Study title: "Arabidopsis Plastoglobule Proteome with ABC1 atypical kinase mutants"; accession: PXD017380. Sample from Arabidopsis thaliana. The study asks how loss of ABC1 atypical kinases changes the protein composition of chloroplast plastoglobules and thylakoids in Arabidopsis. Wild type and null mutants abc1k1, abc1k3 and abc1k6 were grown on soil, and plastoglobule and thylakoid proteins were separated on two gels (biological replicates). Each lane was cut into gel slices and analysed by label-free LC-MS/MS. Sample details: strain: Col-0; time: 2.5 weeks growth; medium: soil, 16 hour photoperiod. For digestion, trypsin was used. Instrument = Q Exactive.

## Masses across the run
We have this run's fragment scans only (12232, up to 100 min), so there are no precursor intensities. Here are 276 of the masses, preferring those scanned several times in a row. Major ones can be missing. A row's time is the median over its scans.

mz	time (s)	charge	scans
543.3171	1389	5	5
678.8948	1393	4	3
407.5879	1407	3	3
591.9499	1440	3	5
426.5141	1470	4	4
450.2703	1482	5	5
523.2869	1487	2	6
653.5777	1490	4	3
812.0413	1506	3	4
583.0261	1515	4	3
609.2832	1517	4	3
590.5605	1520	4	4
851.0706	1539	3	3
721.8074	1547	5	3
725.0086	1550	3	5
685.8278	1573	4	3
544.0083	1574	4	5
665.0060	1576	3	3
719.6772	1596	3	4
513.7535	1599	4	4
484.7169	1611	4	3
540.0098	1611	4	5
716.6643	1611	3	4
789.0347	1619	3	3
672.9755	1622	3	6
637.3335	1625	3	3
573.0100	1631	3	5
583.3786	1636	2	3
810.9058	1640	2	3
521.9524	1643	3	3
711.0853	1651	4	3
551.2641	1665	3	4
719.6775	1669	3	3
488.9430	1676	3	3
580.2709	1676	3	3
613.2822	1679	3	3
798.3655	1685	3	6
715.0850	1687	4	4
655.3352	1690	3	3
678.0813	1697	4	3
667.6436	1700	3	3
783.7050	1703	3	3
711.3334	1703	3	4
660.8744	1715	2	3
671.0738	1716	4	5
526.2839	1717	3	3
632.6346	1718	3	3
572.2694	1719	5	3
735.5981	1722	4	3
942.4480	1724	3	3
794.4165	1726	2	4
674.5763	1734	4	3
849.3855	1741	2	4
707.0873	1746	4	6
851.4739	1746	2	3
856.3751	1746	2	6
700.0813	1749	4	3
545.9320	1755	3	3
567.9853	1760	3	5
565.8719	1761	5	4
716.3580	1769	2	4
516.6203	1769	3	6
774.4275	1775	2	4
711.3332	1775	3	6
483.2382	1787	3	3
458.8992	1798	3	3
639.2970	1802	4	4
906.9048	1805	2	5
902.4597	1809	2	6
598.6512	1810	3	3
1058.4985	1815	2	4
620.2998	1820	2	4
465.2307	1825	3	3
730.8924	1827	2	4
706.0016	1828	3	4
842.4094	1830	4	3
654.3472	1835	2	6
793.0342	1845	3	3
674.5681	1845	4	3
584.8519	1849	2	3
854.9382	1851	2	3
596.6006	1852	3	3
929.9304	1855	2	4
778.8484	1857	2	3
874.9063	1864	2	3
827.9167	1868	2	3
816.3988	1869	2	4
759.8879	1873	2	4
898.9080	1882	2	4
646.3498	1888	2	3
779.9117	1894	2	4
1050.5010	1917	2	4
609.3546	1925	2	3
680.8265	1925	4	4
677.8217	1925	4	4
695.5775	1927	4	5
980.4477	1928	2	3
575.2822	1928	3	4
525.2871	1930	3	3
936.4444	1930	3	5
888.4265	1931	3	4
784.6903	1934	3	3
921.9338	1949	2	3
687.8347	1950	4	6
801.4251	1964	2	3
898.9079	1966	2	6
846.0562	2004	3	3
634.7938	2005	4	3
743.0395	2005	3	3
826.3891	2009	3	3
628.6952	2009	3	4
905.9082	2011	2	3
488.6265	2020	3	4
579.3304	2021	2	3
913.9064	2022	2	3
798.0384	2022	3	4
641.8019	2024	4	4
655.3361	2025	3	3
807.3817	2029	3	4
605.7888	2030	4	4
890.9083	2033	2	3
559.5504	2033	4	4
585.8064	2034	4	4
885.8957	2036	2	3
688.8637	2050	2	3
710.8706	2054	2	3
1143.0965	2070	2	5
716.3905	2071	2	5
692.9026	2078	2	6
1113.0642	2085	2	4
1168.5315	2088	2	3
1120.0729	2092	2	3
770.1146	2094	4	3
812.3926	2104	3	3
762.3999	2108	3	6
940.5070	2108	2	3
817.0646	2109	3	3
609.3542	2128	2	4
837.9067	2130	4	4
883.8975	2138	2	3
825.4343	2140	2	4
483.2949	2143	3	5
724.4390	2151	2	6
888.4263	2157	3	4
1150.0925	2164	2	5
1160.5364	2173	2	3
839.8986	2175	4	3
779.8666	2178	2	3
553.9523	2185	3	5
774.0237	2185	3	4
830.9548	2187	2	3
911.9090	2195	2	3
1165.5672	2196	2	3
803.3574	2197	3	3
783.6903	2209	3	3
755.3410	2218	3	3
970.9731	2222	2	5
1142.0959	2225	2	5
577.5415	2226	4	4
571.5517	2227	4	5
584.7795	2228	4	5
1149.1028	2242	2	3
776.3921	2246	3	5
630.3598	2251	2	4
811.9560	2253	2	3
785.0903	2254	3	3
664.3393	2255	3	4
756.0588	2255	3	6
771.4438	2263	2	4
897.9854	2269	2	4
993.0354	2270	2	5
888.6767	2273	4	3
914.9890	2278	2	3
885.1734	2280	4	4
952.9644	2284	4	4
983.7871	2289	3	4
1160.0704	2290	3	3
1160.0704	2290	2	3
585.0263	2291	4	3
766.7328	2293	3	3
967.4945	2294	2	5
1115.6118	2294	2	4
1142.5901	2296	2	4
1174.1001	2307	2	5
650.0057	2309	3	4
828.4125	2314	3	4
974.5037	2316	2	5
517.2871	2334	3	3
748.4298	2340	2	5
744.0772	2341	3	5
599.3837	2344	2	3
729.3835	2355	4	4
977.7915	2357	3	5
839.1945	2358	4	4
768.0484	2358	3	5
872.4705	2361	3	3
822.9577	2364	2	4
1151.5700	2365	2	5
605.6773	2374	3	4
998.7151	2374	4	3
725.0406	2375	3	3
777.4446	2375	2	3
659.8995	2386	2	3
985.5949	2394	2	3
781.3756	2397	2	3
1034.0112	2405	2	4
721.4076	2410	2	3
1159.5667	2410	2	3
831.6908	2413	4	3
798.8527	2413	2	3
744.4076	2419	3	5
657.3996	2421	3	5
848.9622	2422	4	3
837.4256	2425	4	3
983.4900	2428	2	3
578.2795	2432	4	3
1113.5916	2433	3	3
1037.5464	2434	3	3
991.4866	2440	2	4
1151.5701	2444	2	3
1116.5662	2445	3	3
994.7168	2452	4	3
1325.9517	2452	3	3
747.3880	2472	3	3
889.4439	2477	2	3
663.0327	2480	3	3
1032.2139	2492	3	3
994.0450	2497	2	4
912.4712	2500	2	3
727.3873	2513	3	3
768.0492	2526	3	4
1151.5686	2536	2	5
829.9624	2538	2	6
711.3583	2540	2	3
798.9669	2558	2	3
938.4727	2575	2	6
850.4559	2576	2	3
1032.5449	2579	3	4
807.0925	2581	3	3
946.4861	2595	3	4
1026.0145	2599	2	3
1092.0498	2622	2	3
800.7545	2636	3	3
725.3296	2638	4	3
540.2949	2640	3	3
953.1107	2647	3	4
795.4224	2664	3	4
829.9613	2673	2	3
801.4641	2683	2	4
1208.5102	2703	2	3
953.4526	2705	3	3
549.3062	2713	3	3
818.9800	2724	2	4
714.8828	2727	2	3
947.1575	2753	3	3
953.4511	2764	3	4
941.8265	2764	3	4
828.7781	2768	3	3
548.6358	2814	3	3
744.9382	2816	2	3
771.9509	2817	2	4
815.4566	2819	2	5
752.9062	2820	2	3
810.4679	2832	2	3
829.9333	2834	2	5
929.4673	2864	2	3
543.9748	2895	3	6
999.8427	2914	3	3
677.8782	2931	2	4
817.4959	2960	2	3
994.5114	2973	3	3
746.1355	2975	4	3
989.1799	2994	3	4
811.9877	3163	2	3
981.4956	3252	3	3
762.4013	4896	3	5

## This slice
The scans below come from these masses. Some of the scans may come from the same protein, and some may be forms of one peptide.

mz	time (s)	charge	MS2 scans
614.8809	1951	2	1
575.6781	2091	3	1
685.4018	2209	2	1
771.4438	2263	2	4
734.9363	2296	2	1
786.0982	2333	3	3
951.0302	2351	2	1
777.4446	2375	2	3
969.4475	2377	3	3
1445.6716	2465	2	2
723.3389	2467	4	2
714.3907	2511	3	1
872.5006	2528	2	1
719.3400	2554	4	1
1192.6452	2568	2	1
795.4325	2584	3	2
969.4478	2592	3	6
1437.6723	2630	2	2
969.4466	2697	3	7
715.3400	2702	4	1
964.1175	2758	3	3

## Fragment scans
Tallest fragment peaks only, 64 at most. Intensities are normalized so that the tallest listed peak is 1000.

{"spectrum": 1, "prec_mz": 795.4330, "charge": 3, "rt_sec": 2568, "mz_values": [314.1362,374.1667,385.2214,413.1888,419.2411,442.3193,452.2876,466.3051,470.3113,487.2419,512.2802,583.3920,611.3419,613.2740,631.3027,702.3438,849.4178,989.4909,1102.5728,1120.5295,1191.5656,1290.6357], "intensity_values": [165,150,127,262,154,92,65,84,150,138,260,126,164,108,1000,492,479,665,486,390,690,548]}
Matched peaks: {"631.3027": "y_6", "702.3438": "y_7", "849.4178": "y_8", "1120.5295": "y_10", "1191.5656": "y_11", "1290.6357": "y_12", "452.2876": "b_5-H2O", "314.1362": "int PTD", "611.3419": "int PTDVVV"}
Putative peptide: GVSLLLPTDVVVADK[Formyl]FAPDANSK 0.40
From: Phosphoglycerate kinase 1, chloroplastic (PGK1, Q9LD57), if the peptide is right

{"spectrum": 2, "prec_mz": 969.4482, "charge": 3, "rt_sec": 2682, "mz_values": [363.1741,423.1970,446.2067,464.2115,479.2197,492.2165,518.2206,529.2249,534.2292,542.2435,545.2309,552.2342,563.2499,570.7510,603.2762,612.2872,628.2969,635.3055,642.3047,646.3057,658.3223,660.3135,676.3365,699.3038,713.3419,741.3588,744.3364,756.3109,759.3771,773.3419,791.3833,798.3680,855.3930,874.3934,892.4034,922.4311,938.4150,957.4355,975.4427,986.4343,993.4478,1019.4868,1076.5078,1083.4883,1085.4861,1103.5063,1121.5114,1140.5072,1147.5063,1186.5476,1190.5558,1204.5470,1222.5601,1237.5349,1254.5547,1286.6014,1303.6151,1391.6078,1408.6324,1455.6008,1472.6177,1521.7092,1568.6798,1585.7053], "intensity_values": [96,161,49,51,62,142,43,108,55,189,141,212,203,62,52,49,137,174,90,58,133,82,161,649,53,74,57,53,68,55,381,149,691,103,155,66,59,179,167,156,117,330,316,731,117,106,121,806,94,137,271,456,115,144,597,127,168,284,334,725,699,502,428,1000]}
Matched peaks: {"423.1970": "y_3", "552.2342": "y_4", "699.3038": "y_5", "798.3680": "y_6", "855.3930": "y_7", "986.4343": "y_8", "1083.4883": "y_9", "542.2435": "y_9++", "1140.5072": "y_10", "570.7510": "y_10++", "1254.5547": "y_11", "1472.6177": "y_12", "1585.7053": "y_13", "957.4355": "y_16++", "492.2165": "b_4", "563.2499": "b_5", "676.3365": "b_6", "892.4034": "b_8", "993.4478": "b_9", "1121.5114": "b_10", "1222.5601": "b_11", "534.2292": "y_4-H2O", "635.3055": "y_5-CH4SO", "922.4311": "y_8-CH4SO", "1019.4868": "y_9-CH4SO", "1076.5078": "y_10-CH4SO", "1190.5558": "y_11-CH4SO", "1237.5349": "y_11-NH3", "1455.6008": "y_12-NH3", "1521.7092": "y_13-CH4SO", "1568.6798": "y_13-NH3", "545.2309": "b_5-H2O", "658.3223": "b_6-H2O", "773.3419": "b_7-H2O", "874.3934": "b_8-H2O", "975.4427": "b_9-H2O", "1103.5063": "b_10-H2O", "1204.5470": "b_11-H2O", "1303.6151": "b_12-H2O", "464.2115": "a_4", "446.2067": "int IW[Dioxidation]N"}
Putative peptide: TFNEALDTTQTVIW[Dioxidation]NGPMGVFEM[Oxidation]EK 0.90
From: Phosphoglycerate kinase 1, chloroplastic (PGK1, Q9LD57)

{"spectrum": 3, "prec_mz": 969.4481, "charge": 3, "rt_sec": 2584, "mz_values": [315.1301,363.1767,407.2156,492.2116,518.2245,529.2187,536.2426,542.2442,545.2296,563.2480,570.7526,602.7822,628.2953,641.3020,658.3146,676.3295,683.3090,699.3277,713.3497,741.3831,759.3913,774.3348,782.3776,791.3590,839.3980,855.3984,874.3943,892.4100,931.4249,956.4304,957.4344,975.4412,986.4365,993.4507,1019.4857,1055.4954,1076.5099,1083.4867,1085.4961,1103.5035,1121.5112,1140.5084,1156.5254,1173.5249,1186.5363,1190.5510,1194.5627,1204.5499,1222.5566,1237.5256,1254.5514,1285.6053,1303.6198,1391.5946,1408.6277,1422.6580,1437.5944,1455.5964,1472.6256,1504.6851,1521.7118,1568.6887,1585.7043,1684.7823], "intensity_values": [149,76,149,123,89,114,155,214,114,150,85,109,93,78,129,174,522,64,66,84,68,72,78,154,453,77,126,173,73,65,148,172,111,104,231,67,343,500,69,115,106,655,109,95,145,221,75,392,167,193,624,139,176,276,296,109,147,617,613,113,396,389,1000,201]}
Same precursor as scan 2, but 2 min earlier. A modification may sit on another residue here, which would move the fragments between the two sites. The peaks in common include scan 2's y_9, y_9++, y_10, y_10++, y_11, y_12, y_13 and y_16++.
Matched peaks: {"536.2426": "y_4", "683.3090": "y_5", "782.3776": "y_6", "839.3980": "y_7", "986.4365": "y_8", "1083.4867": "y_9", "542.2442": "y_9++", "1140.5084": "y_10", "570.7526": "y_10++", "1254.5514": "y_11", "1472.6256": "y_12", "1585.7043": "y_13", "1684.7823": "y_14", "957.4344": "y_16++", "492.2116": "b_4", "563.2480": "b_5", "676.3295": "b_6", "791.3590": "b_7", "892.4100": "b_8", "993.4507": "b_9", "1121.5112": "b_10", "1222.5566": "b_11", "518.2245": "y_4-H2O", "1019.4857": "y_9-CH4SO", "1076.5099": "y_10-CH4SO", "1190.5510": "y_11-CH4SO", "1237.5256": "y_11-NH3", "1408.6277": "y_12-CH4SO", "1455.5964": "y_12-NH3", "1521.7118": "y_13-CH4SO", "1568.6887": "y_13-NH3", "545.2296": "b_5-H2O", "658.3146": "b_6-H2O", "774.3348": "b_7-NH3", "874.3943": "b_8-H2O", "975.4412": "b_9-H2O", "1103.5035": "b_10-H2O", "1204.5499": "b_11-H2O", "1303.6198": "b_12-H2O", "1194.5627": "a_11", "315.1301": "int NEA"}
Putative peptide: TFNEALDTTQTVIW[Dioxidation]NGPM[Oxidation]GVFEMEK 0.90
From: Phosphoglycerate kinase 1, chloroplastic (PGK1, Q9LD57)

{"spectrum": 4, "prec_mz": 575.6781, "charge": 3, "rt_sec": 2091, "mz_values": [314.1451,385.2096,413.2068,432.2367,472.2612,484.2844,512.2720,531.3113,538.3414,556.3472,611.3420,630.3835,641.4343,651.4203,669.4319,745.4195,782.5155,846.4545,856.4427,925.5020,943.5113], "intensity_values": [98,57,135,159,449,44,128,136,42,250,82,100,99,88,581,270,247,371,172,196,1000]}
Matched peaks: {"531.3113": "y_5", "630.3835": "y_6", "745.4195": "y_7", "846.4545": "y_8", "943.5113": "y_9", "472.2612": "y_9++", "556.3472": "b_6", "669.4319": "b_7", "782.5155": "b_8", "925.5020": "y_9-H2O", "538.3414": "b_6-H2O", "651.4203": "b_7-H2O", "641.4343": "a_7", "385.2096": "int VVAD", "413.2068": "int PTDV", "512.2720": "int PTDVV", "611.3420": "int PTDVVV"}
Putative peptide: AKGVSLLLPTDVVVADK 0.99
From: Phosphoglycerate kinase 1, chloroplastic (PGK1, Q9LD57)

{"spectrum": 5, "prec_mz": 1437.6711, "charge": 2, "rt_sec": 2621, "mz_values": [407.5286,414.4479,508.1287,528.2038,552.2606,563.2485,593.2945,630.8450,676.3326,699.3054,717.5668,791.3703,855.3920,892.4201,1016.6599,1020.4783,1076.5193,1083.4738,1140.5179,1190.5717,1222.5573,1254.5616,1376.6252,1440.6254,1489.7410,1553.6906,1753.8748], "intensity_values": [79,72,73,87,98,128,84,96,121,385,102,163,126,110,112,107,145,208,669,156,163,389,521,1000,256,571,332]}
Against scan 3, the neutral mass is about 31.99 Da lighter. Shared peaks include scan 3's b_5, b_6, b_7, b_8, b_11, y_9, y_10 and y_11. Moved by the same mass: that scan's y_12 to 1440.6254, y_13 to 1553.6906.
Matched peaks: {"699.3054": "y_5", "855.3920": "y_7", "1083.4738": "y_9", "1140.5179": "y_10", "1254.5616": "y_11", "1440.6254": "y_12", "1553.6906": "y_13", "563.2485": "b_5", "676.3326": "b_6", "791.3703": "b_7", "892.4201": "b_8", "1222.5573": "b_11", "1076.5193": "y_10-CH4SO"}
Putative peptide: TFNEALDTTQTVIWNGPMGVFEM[Oxidation]EK 0.99
From: Phosphoglycerate kinase 1, chloroplastic (PGK1, Q9LD57)

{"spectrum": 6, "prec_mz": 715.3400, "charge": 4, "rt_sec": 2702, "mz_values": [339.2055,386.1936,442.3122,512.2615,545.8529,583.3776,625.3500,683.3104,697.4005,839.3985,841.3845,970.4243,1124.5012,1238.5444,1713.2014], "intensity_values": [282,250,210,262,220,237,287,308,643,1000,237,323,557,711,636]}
Relative to scan 5, the neutral mass is about 16.00 Da lighter. Shifted by that mass: that scan's y_5 to 683.3104, y_7 to 839.3985, y_10 to 1124.5012, y_11 to 1238.5444.
Matched peaks: {"683.3104": "y_5", "839.3985": "y_7", "970.4243": "y_8", "1124.5012": "y_10", "1238.5444": "y_11"}
Putative peptide: TFNEALDTTQTVIWNGPMGVFEMEK 0.60
From: Phosphoglycerate kinase 1, chloroplastic (PGK1, Q9LD57), if the peptide is right

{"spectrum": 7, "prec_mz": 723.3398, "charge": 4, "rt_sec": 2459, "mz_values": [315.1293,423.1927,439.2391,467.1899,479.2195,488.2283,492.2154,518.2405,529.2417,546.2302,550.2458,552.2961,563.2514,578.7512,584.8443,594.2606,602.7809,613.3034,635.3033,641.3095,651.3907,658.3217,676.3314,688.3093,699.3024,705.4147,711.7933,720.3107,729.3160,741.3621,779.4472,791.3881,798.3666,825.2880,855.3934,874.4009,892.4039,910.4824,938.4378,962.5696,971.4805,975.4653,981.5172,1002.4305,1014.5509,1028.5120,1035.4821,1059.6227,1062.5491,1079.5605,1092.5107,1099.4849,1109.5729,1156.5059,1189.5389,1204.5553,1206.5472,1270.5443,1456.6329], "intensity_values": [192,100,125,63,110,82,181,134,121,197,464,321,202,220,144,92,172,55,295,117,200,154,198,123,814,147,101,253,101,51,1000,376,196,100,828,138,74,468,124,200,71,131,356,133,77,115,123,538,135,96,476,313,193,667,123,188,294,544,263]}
Relative to scan 5, the neutral mass is about 16.00 Da heavier. Recurring here: scan 5's b_5, b_6, b_8, y_5 and y_7. Shifted by that mass: scan 5's y_9 to 1099.4849, y_10 to 1156.5059, y_11 to 1270.5443, y_12 to 1456.6329.
Matched peaks: {"423.1927": "y_3", "699.3024": "y_5", "798.3666": "y_6", "855.3934": "y_7", "1002.4305": "y_8", "1099.4849": "y_9", "550.2458": "y_9++", "1156.5059": "y_10", "578.7512": "y_10++", "1270.5443": "y_11", "1456.6329": "y_12", "492.2154": "b_4", "563.2514": "b_5", "676.3314": "b_6", "892.4039": "b_8", "635.3033": "y_5-CH4SO", "938.4378": "y_8-CH4SO", "1035.4821": "y_9-CH4SO", "1092.5107": "y_10-CH4SO", "1206.5472": "y_11-CH4SO", "720.3107": "y_12-NH3++", "546.2302": "b_5-NH3", "658.3217": "b_6-H2O", "874.4009": "b_8-H2O", "1204.5553": "b_11-H2O", "315.1293": "int NEA"}
Putative peptide: TFNEALDTTQTVIWNGPM[Oxidation]GVFEM[Oxidation]EK 0.99
From: Phosphoglycerate kinase 1, chloroplastic (PGK1, Q9LD57)

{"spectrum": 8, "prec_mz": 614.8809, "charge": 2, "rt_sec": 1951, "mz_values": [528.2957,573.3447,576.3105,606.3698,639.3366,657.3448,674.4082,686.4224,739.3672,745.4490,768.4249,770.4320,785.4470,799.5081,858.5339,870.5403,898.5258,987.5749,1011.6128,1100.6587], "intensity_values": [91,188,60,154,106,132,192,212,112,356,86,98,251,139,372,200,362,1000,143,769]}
Matched peaks: {"674.4082": "y_6", "745.4490": "y_7", "858.5339": "y_8", "987.5749": "y_9", "1100.6587": "y_10", "785.4470": "b_7", "898.5258": "b_8", "1011.6128": "b_9", "606.3698": "prec-NH3++"}
Putative peptide: KLELATELLAK 0.99
From: Phosphoglycerate kinase 1, chloroplastic (PGK1, Q9LD57)

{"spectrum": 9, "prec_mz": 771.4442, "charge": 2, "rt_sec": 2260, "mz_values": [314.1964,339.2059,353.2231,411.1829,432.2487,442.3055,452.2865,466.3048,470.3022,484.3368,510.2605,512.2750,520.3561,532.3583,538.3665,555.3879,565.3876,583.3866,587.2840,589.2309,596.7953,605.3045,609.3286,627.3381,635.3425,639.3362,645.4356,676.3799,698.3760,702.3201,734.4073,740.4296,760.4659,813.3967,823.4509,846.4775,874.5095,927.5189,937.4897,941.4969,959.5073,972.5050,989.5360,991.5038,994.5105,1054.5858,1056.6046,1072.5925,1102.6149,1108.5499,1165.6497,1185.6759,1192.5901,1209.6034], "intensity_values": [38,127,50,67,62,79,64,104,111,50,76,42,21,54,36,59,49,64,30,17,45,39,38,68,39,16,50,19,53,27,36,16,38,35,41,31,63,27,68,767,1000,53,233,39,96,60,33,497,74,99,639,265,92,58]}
Matched peaks: {"432.2487": "y_4", "846.4775": "y_8", "959.5073": "y_9", "1072.5925": "y_10", "1185.6759": "y_11", "470.3022": "b_5", "583.3866": "b_6", "941.4969": "y_9-H2O", "1054.5858": "y_10-H2O", "339.2059": "b_4-H2O", "452.2865": "b_5-H2O", "442.3055": "a_5", "555.3879": "a_6", "627.3381": "int P[Oxidation]TDVVV"}
Putative peptide: GVSLLLP[Oxidation]TDVVVADK 0.35
From: Phosphoglycerate kinase 1, chloroplastic (PGK1, Q9LD57), if the peptide is right

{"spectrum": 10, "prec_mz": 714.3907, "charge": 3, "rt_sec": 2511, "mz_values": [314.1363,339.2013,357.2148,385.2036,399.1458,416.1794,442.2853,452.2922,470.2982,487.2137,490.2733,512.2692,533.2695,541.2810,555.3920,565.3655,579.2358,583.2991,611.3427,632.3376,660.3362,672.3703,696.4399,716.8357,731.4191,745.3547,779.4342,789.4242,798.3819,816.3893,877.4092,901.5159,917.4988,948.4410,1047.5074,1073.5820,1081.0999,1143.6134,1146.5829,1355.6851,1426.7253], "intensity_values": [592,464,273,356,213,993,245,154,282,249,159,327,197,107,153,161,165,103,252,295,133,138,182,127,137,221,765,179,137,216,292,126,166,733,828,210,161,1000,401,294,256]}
Matched peaks: {"416.1794": "y_4", "487.2137": "y_5", "877.4092": "y_8", "948.4410": "y_9", "1047.5074": "y_10", "1146.5829": "y_11", "357.2148": "b_4", "470.2982": "b_5", "745.3547": "y_7-NH3", "339.2013": "b_4-H2O", "452.2922": "b_5-H2O", "565.3655": "b_6-H2O", "314.1363": "int PTD", "512.2692": "int PTDVV", "611.3427": "int PTDVVV"}
Putative peptide: GVSLLLPTDVVVADKFAPDAN 0.90
From: Phosphoglycerate kinase 1, chloroplastic (PGK1, Q9LD57)

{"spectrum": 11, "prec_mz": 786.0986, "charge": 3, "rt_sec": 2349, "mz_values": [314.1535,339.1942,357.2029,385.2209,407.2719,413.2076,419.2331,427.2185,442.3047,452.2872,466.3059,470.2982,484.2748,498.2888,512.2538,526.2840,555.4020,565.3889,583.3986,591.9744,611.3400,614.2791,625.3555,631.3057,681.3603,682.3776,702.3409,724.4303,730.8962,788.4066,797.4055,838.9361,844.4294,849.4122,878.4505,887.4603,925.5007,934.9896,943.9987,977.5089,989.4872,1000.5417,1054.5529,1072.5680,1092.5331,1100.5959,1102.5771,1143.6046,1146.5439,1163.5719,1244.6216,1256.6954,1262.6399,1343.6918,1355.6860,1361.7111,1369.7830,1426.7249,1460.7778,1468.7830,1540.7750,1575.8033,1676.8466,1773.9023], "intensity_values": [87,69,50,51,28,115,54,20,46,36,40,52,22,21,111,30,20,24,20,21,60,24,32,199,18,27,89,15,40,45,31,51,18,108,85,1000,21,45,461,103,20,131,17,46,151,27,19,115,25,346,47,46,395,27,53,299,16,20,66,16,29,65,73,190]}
Against scan 10, this peptide measures about 215.12 Da heavier. The peaks in common include that scan's b_5. Moved by the same mass: that scan's y_4 to 631.3057 (y_6 here), y_5 to 702.3409 (y_7 here), y_8 to 1092.5331 (y_10 here), y_9 to 1163.5719 (y_11 here), y_10 to 1262.6399 (y_12 here).
Matched peaks: {"631.3057": "y_6", "702.3409": "y_7", "849.4122": "y_8", "977.5089": "y_9", "1092.5331": "y_10", "1163.5719": "y_11", "1262.6399": "y_12", "1361.7111": "y_13", "681.3603": "y_13++", "1460.7778": "y_14", "730.8962": "y_14++", "1575.8033": "y_15", "788.4066": "y_15++", "1676.8466": "y_16", "838.9361": "y_16++", "1773.9023": "y_17", "887.4603": "y_17++", "943.9987": "y_18++", "1000.5417": "y_19++", "1100.5959": "y_21++", "470.2982": "b_5", "614.2791": "y_6-NH3", "1146.5439": "y_11-NH3", "1244.6216": "y_12-H2O", "1343.6918": "y_13-H2O", "878.4505": "y_17-H2O++", "934.9896": "y_18-H2O++", "452.2872": "b_5-H2O", "442.3047": "a_5", "427.2185": "int LPTD", "611.3400": "int PTDVVV"}
Putative peptide: GVSLLLPTDVVVADKFAPDANSK 0.99
From: Phosphoglycerate kinase 1, chloroplastic (PGK1, Q9LD57)

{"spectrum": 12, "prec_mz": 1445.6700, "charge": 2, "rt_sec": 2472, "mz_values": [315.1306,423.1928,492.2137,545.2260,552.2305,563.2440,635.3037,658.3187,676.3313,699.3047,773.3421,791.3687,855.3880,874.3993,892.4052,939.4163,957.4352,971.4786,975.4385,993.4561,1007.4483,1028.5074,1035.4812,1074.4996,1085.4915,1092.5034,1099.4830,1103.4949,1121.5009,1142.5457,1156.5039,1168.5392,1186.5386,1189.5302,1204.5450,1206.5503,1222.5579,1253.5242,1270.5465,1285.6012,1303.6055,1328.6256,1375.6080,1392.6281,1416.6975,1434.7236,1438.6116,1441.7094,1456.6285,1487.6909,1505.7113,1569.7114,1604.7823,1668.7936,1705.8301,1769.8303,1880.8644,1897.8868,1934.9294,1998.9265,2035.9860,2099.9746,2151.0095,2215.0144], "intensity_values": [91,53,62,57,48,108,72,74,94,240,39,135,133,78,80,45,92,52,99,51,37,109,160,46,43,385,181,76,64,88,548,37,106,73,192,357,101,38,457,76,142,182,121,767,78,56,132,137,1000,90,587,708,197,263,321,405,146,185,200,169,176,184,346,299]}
The same neutral mass as scan 7, in a different charge state and at about the same time. Recurring here: scan 7's b_8, y_3, y_5, y_7, y_9, y_10, y_11 and y_12.
Matched peaks: {"423.1928": "y_3", "552.2305": "y_4", "699.3047": "y_5", "855.3880": "y_7", "1099.4830": "y_9", "1156.5039": "y_10", "1270.5465": "y_11", "1456.6285": "y_12", "1569.7114": "y_13", "1668.7936": "y_14", "1769.8303": "y_15", "1897.8868": "y_16", "1998.9265": "y_17", "2099.9746": "y_18", "2215.0144": "y_19", "492.2137": "b_4", "563.2440": "b_5", "676.3313": "b_6", "791.3687": "b_7", "892.4052": "b_8", "993.4561": "b_9", "1121.5009": "b_10", "1222.5579": "b_11", "1434.7236": "b_13", "635.3037": "y_5-CH4SO", "1035.4812": "y_9-CH4SO", "1092.5034": "y_10-CH4SO", "1206.5503": "y_11-CH4SO", "1253.5242": "y_11-NH3", "1392.6281": "y_12-CH4SO", "1438.6116": "y_12-H2O", "1505.7113": "y_13-CH4SO", "1604.7823": "y_14-CH4SO", "1705.8301": "y_15-CH4SO", "1880.8644": "y_16-NH3", "1934.9294": "y_17-CH4SO", "2035.9860": "y_18-CH4SO", "2151.0095": "y_19-CH4SO", "658.3187": "b_6-H2O", "773.3421": "b_7-H2O", "874.3993": "b_8-H2O", "975.4385": "b_9-H2O", "1103.4949": "b_10-H2O", "1204.5450": "b_11-H2O", "1303.6055": "b_12-H2O", "1416.6975": "b_13-H2O", "315.1306": "int NEA"}
Putative peptide: TFNEALDTTQTVIWNGPM[Oxidation]GVFEM[Oxidation]EK 0.99
From: Phosphoglycerate kinase 1, chloroplastic (PGK1, Q9LD57)

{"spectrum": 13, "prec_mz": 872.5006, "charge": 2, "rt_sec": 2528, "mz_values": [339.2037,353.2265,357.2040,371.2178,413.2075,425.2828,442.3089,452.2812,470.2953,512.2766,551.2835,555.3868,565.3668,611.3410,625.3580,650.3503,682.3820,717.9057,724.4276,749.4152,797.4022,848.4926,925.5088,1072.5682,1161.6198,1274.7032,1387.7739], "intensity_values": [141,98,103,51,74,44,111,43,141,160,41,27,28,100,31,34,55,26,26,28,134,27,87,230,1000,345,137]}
Relative to scan 10, this peptide measures about 397.16 Da lighter. Recurring here: scan 10's b_5. Moved by the same mass: scan 10's y_9 to 551.2835 (y_5 here), y_10 to 650.3503 (y_6 here), y_11 to 749.4152 (y_7 here).
Matched peaks: {"551.2835": "y_5", "650.3503": "y_6", "749.4152": "y_7", "848.4926": "y_8", "1161.6198": "y_11", "1274.7032": "y_12", "1387.7739": "y_13", "470.2953": "b_5", "339.2037": "b_4-H2O", "452.2812": "b_5-H2O", "565.3668": "b_6-H2O", "611.3410": "int PTDVVV"}
Putative peptide: GVSLLLPTDVVVADKFA 0.90
From: Phosphoglycerate kinase 1, chloroplastic (PGK1, Q9LD57)

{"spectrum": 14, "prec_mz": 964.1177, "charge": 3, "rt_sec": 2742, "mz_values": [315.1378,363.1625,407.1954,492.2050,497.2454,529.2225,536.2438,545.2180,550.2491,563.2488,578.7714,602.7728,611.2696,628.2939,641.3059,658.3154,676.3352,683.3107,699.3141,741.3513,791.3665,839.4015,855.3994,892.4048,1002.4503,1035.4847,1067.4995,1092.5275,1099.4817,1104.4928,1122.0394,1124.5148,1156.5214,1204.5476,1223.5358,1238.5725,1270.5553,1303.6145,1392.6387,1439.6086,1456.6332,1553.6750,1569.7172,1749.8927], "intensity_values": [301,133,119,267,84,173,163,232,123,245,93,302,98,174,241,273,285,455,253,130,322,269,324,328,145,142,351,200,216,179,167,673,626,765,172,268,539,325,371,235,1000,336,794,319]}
Same neutral mass as scan 7, in a different charge state, but 5 min later. Recurring here: scan 7's y_5, y_7, y_8, y_9, y_9++, y_10, y_11 and y_12.
Matched peaks: {"699.3141": "y_5", "855.3994": "y_7", "1002.4503": "y_8", "1099.4817": "y_9", "550.2491": "y_9++", "1156.5214": "y_10", "1270.5553": "y_11", "1456.6332": "y_12", "1569.7172": "y_13", "363.1625": "b_3", "492.2050": "b_4", "563.2488": "b_5", "676.3352": "b_6", "791.3665": "b_7", "892.4048": "b_8", "1035.4847": "y_9-CH4SO", "1392.6387": "y_12-CH4SO", "1439.6086": "y_12-NH3", "658.3154": "b_6-H2O", "1104.4928": "b_10-NH3", "1204.5476": "b_11-H2O", "1303.6145": "b_12-H2O"}
Putative peptide: TFNEALDTTQTVIWNGPM[Oxidation]GVFEM[Oxidation]EK 0.70 / TFNEALDTTQTVIWNGP[Oxidation]M[Oxidation]GVFEMEK 0.25
These differ only in where the modification sits.
From: Phosphoglycerate kinase 1, chloroplastic (PGK1, Q9LD57)

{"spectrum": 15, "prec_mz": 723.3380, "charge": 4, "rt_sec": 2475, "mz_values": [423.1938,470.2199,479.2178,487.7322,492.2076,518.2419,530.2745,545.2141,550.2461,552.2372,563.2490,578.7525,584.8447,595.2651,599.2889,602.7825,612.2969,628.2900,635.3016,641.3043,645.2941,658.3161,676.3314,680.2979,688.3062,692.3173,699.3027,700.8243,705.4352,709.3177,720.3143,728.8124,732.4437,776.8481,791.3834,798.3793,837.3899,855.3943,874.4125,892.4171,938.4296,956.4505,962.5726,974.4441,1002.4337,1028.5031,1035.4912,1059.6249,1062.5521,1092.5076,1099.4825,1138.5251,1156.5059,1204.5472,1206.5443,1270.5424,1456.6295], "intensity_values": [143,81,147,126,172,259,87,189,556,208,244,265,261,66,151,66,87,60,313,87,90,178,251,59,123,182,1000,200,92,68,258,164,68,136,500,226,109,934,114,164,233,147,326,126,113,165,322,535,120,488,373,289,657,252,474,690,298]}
Same neutral mass as scan 12, in a different charge state and at about the same time. Shared peaks include that scan's y_3, y_4, y_5, y_7, y_9, y_10, y_11 and y_12.
Matched peaks: {"423.1938": "y_3", "552.2372": "y_4", "699.3027": "y_5", "798.3793": "y_6", "855.3943": "y_7", "1002.4337": "y_8", "1099.4825": "y_9", "550.2461": "y_9++", "1156.5059": "y_10", "578.7525": "y_10++", "1270.5424": "y_11", "1456.6295": "y_12", "728.8124": "y_12++", "492.2076": "b_4", "563.2490": "b_5", "676.3314": "b_6", "892.4171": "b_8", "635.3016": "y_5-CH4SO", "837.3899": "y_7-H2O", "938.4296": "y_8-CH4SO", "1035.4912": "y_9-CH4SO", "1092.5076": "y_10-CH4SO", "1206.5443": "y_11-CH4SO", "720.3143": "y_12-NH3++", "776.8481": "y_13-NH3++", "658.3161": "b_6-H2O", "1204.5472": "b_11-H2O"}
Putative peptide: TFNEALDTTQTVIWNGPM[Oxidation]GVFEM[Oxidation]EK 0.99
From: Phosphoglycerate kinase 1, chloroplastic (PGK1, Q9LD57)

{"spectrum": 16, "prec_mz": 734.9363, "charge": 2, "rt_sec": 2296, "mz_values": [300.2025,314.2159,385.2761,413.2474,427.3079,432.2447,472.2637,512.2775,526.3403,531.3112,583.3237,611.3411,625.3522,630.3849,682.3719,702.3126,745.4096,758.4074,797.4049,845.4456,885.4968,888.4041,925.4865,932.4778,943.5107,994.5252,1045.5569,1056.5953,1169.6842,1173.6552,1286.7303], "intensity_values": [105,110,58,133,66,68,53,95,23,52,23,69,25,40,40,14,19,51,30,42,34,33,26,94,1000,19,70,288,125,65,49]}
Against scan 4, the neutral mass is about 256.15 Da lighter. Recurring here: scan 4's y_5, y_6, y_7, y_9 and y_9++.
Matched peaks: {"432.2447": "y_4", "531.3112": "y_5", "630.3849": "y_6", "745.4096": "y_7", "943.5107": "y_9", "472.2637": "y_9++", "1056.5953": "y_10", "1169.6842": "y_11", "925.4865": "y_9-H2O", "611.3411": "int PTDVVV"}
Putative peptide: VSLLLPTDVVVADK 0.99
From: Phosphoglycerate kinase 1, chloroplastic (PGK1, Q9LD57)

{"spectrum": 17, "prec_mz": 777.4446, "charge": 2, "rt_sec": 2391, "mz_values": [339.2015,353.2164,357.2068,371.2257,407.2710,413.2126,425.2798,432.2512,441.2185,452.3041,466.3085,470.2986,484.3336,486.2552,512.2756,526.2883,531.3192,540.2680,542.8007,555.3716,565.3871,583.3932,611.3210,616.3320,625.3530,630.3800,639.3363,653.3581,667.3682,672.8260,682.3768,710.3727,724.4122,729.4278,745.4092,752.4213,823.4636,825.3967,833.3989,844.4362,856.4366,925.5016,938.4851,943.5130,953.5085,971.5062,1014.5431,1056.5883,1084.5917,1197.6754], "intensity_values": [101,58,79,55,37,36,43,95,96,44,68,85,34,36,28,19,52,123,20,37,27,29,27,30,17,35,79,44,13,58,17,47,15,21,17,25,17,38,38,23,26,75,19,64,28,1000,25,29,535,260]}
Relative to scan 16, the neutral mass is about 85.02 Da heavier. The peaks in common include that scan's y_4, y_5, y_6 and y_7.
Matched peaks: {"432.2512": "y_4", "531.3192": "y_5", "630.3800": "y_6", "745.4092": "y_7", "971.5062": "y_9", "486.2552": "y_9++", "1084.5917": "y_10", "542.8007": "y_10++", "1197.6754": "y_11", "357.2068": "b_4", "470.2986": "b_5", "856.4366": "y_8-H2O", "953.5085": "y_9-H2O", "339.2015": "b_4-H2O", "540.2680": "int PT[Formyl]DVV", "639.3363": "int PT[Formyl]DVVV"}
Putative peptide: GVSLLLPT[Formyl]DVVVADK 0.90
From: Phosphoglycerate kinase 1, chloroplastic (PGK1, Q9LD57)

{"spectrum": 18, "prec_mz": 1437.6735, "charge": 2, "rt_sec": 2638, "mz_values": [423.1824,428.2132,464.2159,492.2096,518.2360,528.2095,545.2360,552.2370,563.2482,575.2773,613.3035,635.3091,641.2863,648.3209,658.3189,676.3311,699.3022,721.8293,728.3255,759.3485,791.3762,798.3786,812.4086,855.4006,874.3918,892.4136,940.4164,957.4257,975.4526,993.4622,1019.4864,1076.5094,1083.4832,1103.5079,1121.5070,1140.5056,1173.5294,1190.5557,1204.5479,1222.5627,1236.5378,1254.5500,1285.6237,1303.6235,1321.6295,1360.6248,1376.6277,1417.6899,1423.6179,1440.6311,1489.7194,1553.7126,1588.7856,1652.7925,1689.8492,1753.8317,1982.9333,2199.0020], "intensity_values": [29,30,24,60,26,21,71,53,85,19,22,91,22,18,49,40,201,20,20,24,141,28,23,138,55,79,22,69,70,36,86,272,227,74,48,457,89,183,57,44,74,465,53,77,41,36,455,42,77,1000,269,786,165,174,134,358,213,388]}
Same precursor as scan 5 and at about the same time. The peaks in common include that scan's b_11, y_5, y_7, y_9, y_10, y_11, y_12 and y_13.
Matched peaks: {"552.2370": "y_4", "699.3022": "y_5", "798.3786": "y_6", "855.4006": "y_7", "1083.4832": "y_9", "1140.5056": "y_10", "1254.5500": "y_11", "1440.6311": "y_12", "1553.7126": "y_13", "1652.7925": "y_14", "1753.8317": "y_15", "1982.9333": "y_17", "2199.0020": "y_19", "492.2096": "b_4", "563.2482": "b_5", "676.3311": "b_6", "892.4136": "b_8", "993.4622": "b_9", "1121.5070": "b_10", "1222.5627": "b_11", "1321.6295": "b_12", "635.3091": "y_5-CH4SO", "1019.4864": "y_9-CH4SO", "1076.5094": "y_10-CH4SO", "1190.5557": "y_11-CH4SO", "1236.5378": "y_11-H2O", "1376.6277": "y_12-CH4SO", "1423.6179": "y_12-NH3", "1489.7194": "y_13-CH4SO", "1588.7856": "y_14-CH4SO", "545.2360": "b_5-H2O", "658.3189": "b_6-H2O", "874.3918": "b_8-H2O", "975.4526": "b_9-H2O", "1103.5079": "b_10-H2O", "1204.5479": "b_11-H2O", "1303.6235": "b_12-H2O", "1417.6899": "b_13-NH3", "464.2159": "a_4", "428.2132": "int NEAL"}
Putative peptide: TFNEALDTTQTVIWNGPMGVFEM[Oxidation]EK 0.99
From: Phosphoglycerate kinase 1, chloroplastic (PGK1, Q9LD57)

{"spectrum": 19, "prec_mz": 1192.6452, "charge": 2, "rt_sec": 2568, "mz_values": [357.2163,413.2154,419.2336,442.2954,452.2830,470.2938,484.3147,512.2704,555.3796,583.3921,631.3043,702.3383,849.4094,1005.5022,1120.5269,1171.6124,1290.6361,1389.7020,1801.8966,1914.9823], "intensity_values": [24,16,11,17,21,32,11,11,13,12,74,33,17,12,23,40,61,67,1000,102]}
Matched peaks: {"631.3043": "y_6", "702.3383": "y_7", "849.4094": "y_8", "1005.5022": "y_9", "1120.5269": "y_10", "1290.6361": "y_12", "1389.7020": "y_13", "1801.8966": "y_17", "1914.9823": "y_18", "357.2163": "b_4", "470.2938": "b_5", "452.2830": "b_5-H2O", "512.2704": "int PTDVV"}
Putative peptide: GVSLLLPTDVVVADK[Formyl]FAPDANSK 0.40
From: Phosphoglycerate kinase 1, chloroplastic (PGK1, Q9LD57), if the peptide is right

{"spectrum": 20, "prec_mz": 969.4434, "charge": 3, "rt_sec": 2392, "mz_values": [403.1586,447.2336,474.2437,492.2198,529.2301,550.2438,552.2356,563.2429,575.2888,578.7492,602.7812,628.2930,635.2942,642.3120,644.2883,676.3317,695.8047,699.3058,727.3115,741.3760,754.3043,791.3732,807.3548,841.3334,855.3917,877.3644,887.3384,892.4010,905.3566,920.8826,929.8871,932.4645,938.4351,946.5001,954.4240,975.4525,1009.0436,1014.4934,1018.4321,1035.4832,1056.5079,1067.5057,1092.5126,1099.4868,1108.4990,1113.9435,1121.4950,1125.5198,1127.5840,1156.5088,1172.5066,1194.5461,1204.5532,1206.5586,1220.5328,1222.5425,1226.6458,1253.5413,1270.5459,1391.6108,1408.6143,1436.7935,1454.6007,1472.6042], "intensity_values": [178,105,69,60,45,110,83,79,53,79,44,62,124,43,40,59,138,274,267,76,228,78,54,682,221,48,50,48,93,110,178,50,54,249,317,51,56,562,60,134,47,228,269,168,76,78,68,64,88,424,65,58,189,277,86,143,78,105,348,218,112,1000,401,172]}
Matched peaks: {"1099.4868": "y_9", "550.2438": "y_9++", "1156.5088": "y_10", "578.7492": "y_10++", "1270.5459": "y_11", "1472.6042": "y_12", "563.2429": "b_5", "676.3317": "b_6", "892.4010": "b_8", "1121.4950": "b_10", "1222.5425": "b_11", "1253.5413": "y_11-NH3", "1454.6007": "y_12-H2O", "975.4525": "b_9-H2O", "1204.5532": "b_11-H2O"}
Putative peptide: TFNEALDTTQTVIW[Oxidation]NGPM[Dioxidation]GVFEMEK 0.25 / TFNEALDTTQTVIWNGPM[Dioxidation]GVFEM[Oxidation]EK 0.15
These differ only in where the modification sits.
From: Phosphoglycerate kinase 1, chloroplastic (PGK1, Q9LD57), if the peptide is right

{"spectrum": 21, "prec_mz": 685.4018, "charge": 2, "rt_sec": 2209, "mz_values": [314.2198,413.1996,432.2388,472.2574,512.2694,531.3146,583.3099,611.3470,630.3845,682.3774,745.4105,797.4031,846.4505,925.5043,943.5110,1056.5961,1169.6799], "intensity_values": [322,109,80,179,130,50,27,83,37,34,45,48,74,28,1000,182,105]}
Compared with scan 16, the neutral mass is about 99.07 Da lighter. The peaks in common include scan 16's y_5, y_6, y_7, y_9, y_9++, y_10 and y_11.
Matched peaks: {"531.3146": "y_5", "630.3845": "y_6", "745.4105": "y_7", "846.4505": "y_8", "943.5110": "y_9", "472.2574": "y_9++", "1056.5961": "y_10", "1169.6799": "y_11", "925.5043": "y_9-H2O", "512.2694": "int PTDVV"}
Putative peptide: SLLLPTDVVVADK 0.99
From: Phosphoglycerate kinase 1, chloroplastic (PGK1, Q9LD57)

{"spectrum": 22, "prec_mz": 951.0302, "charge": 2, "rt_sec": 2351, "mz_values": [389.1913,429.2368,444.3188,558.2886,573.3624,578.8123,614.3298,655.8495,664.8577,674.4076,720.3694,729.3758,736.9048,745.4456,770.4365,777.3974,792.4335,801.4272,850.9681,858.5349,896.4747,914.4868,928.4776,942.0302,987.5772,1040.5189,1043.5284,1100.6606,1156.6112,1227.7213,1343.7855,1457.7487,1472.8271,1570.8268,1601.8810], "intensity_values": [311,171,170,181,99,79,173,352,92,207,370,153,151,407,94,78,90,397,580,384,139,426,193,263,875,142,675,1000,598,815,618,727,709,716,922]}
Relative to scan 8, this peptide measures about 672.30 Da heavier. Shared peaks include scan 8's y_6, y_7, y_8, y_9 and y_10. Moved by the same mass: that scan's b_7 to 1457.7487 (b_13 here), b_8 to 1570.8268 (b_14 here).
Matched peaks: {"444.3188": "y_4", "573.3624": "y_5", "674.4076": "y_6", "745.4456": "y_7", "858.5349": "y_8", "987.5772": "y_9", "1100.6606": "y_10", "1343.7855": "y_12", "1472.8271": "y_13", "1601.8810": "y_14", "850.9681": "y_15++", "429.2368": "b_4", "914.4868": "b_8", "1043.5284": "b_9", "1156.6112": "b_10", "578.8123": "b_10++", "614.3298": "b_11++", "664.8577": "b_12++", "1457.7487": "b_13", "729.3758": "b_13++", "1570.8268": "b_14", "792.4335": "y_14-H2O++", "896.4747": "b_8-H2O", "655.8495": "b_12-H2O++", "720.3694": "b_13-H2O++", "777.3974": "b_14-NH3++", "942.0302": "prec-H2O++"}
Putative peptide: SLVEEDKLELATELLAK 0.99
From: Phosphoglycerate kinase 1, chloroplastic (PGK1, Q9LD57)

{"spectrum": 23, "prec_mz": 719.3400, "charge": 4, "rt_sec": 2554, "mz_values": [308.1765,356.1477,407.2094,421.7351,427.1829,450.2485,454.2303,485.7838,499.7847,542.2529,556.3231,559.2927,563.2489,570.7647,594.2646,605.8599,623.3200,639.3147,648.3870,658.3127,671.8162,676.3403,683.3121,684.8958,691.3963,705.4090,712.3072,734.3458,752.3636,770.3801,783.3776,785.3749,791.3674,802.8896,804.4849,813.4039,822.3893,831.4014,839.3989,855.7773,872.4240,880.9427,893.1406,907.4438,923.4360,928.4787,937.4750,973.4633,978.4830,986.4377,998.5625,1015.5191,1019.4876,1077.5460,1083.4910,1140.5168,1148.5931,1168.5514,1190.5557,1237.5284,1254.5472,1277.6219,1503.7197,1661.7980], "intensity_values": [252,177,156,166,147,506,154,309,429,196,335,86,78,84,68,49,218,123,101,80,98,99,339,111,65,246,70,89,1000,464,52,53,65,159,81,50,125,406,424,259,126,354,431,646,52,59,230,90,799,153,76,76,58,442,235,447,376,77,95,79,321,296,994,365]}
Same neutral mass as scan 18, in a different charge state. A modification may sit on another residue here, which would move the fragments between the two sites. Shared peaks include that scan's b_5, b_6, y_9, y_10 and y_11.
Matched peaks: {"683.3121": "y_5", "839.3989": "y_7", "986.4377": "y_8", "1083.4910": "y_9", "542.2529": "y_9++", "1140.5168": "y_10", "570.7647": "y_10++", "1254.5472": "y_11", "563.2489": "b_5", "676.3403": "b_6", "791.3674": "b_7", "822.3893": "y_7-NH3", "1019.4876": "y_9-CH4SO", "1190.5557": "y_11-CH4SO", "1237.5284": "y_11-NH3", "712.3072": "y_12-NH3++", "658.3127": "b_6-H2O"}
Putative peptide: TFNEALDTTQTVIWNGPM[Oxidation]GVFEMEK 0.90
From: Phosphoglycerate kinase 1, chloroplastic (PGK1, Q9LD57)

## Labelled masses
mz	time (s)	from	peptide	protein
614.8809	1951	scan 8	KLELATELLAK	PGK1
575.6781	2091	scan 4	AKGVSLLLPTDVVVADK	PGK1
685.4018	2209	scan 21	SLLLPTDVVVADK	PGK1
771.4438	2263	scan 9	GVSLLLP[Oxidation]TDVVVADK (only a guess)	PGK1, if the peptide is right
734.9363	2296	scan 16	VSLLLPTDVVVADK	PGK1
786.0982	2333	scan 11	GVSLLLPTDVVVADKFAPDANSK	PGK1
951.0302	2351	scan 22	SLVEEDKLELATELLAK	PGK1
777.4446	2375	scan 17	GVSLLLPT[Formyl]DVVVADK	PGK1
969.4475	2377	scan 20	TFNEALDTTQTVIW[Oxidation]NGPM[Dioxidation]GVFEMEK (only a guess)	PGK1, if the peptide is right
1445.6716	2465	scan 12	TFNEALDTTQTVIWNGPM[Oxidation]GVFEM[Oxidation]EK	PGK1
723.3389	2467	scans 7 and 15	TFNEALDTTQTVIWNGPM[Oxidation]GVFEM[Oxidation]EK	PGK1
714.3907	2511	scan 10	GVSLLLPTDVVVADKFAPDAN	PGK1
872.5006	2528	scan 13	GVSLLLPTDVVVADKFA	PGK1
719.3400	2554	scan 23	TFNEALDTTQTVIWNGPM[Oxidation]GVFEMEK	PGK1
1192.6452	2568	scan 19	GVSLLLPTDVVVADK[Formyl]FAPDANSK (only a guess)	PGK1, if the peptide is right
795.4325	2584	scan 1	GVSLLLPTDVVVADK[Formyl]FAPDANSK (only a guess)	PGK1, if the peptide is right
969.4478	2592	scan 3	TFNEALDTTQTVIW[Dioxidation]NGPM[Oxidation]GVFEMEK	PGK1
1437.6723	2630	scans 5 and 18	TFNEALDTTQTVIWNGPMGVFEM[Oxidation]EK	PGK1
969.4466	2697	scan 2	TFNEALDTTQTVIW[Dioxidation]NGPMGVFEM[Oxidation]EK	PGK1
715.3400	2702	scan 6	TFNEALDTTQTVIWNGPMGVFEMEK (uncertain)	PGK1, if the peptide is right
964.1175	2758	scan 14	TFNEALDTTQTVIWNGPM[Oxidation]GVFEM[Oxidation]EK (site uncertain)	PGK1

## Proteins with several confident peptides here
- Scans 2, 3, 4, 5, 7, 8, 10, 11, 12, 13, 14, 15, 16, 17, 18, 21, 22 and 23: 10 peptides of Phosphoglycerate kinase 1, chloroplastic (PGK1, Q9LD57). These scans cover residues 316-332, 335-359 and 382-406 of its 481 residues. Scans 1, 6, 9, 19 and 20 may belong here too.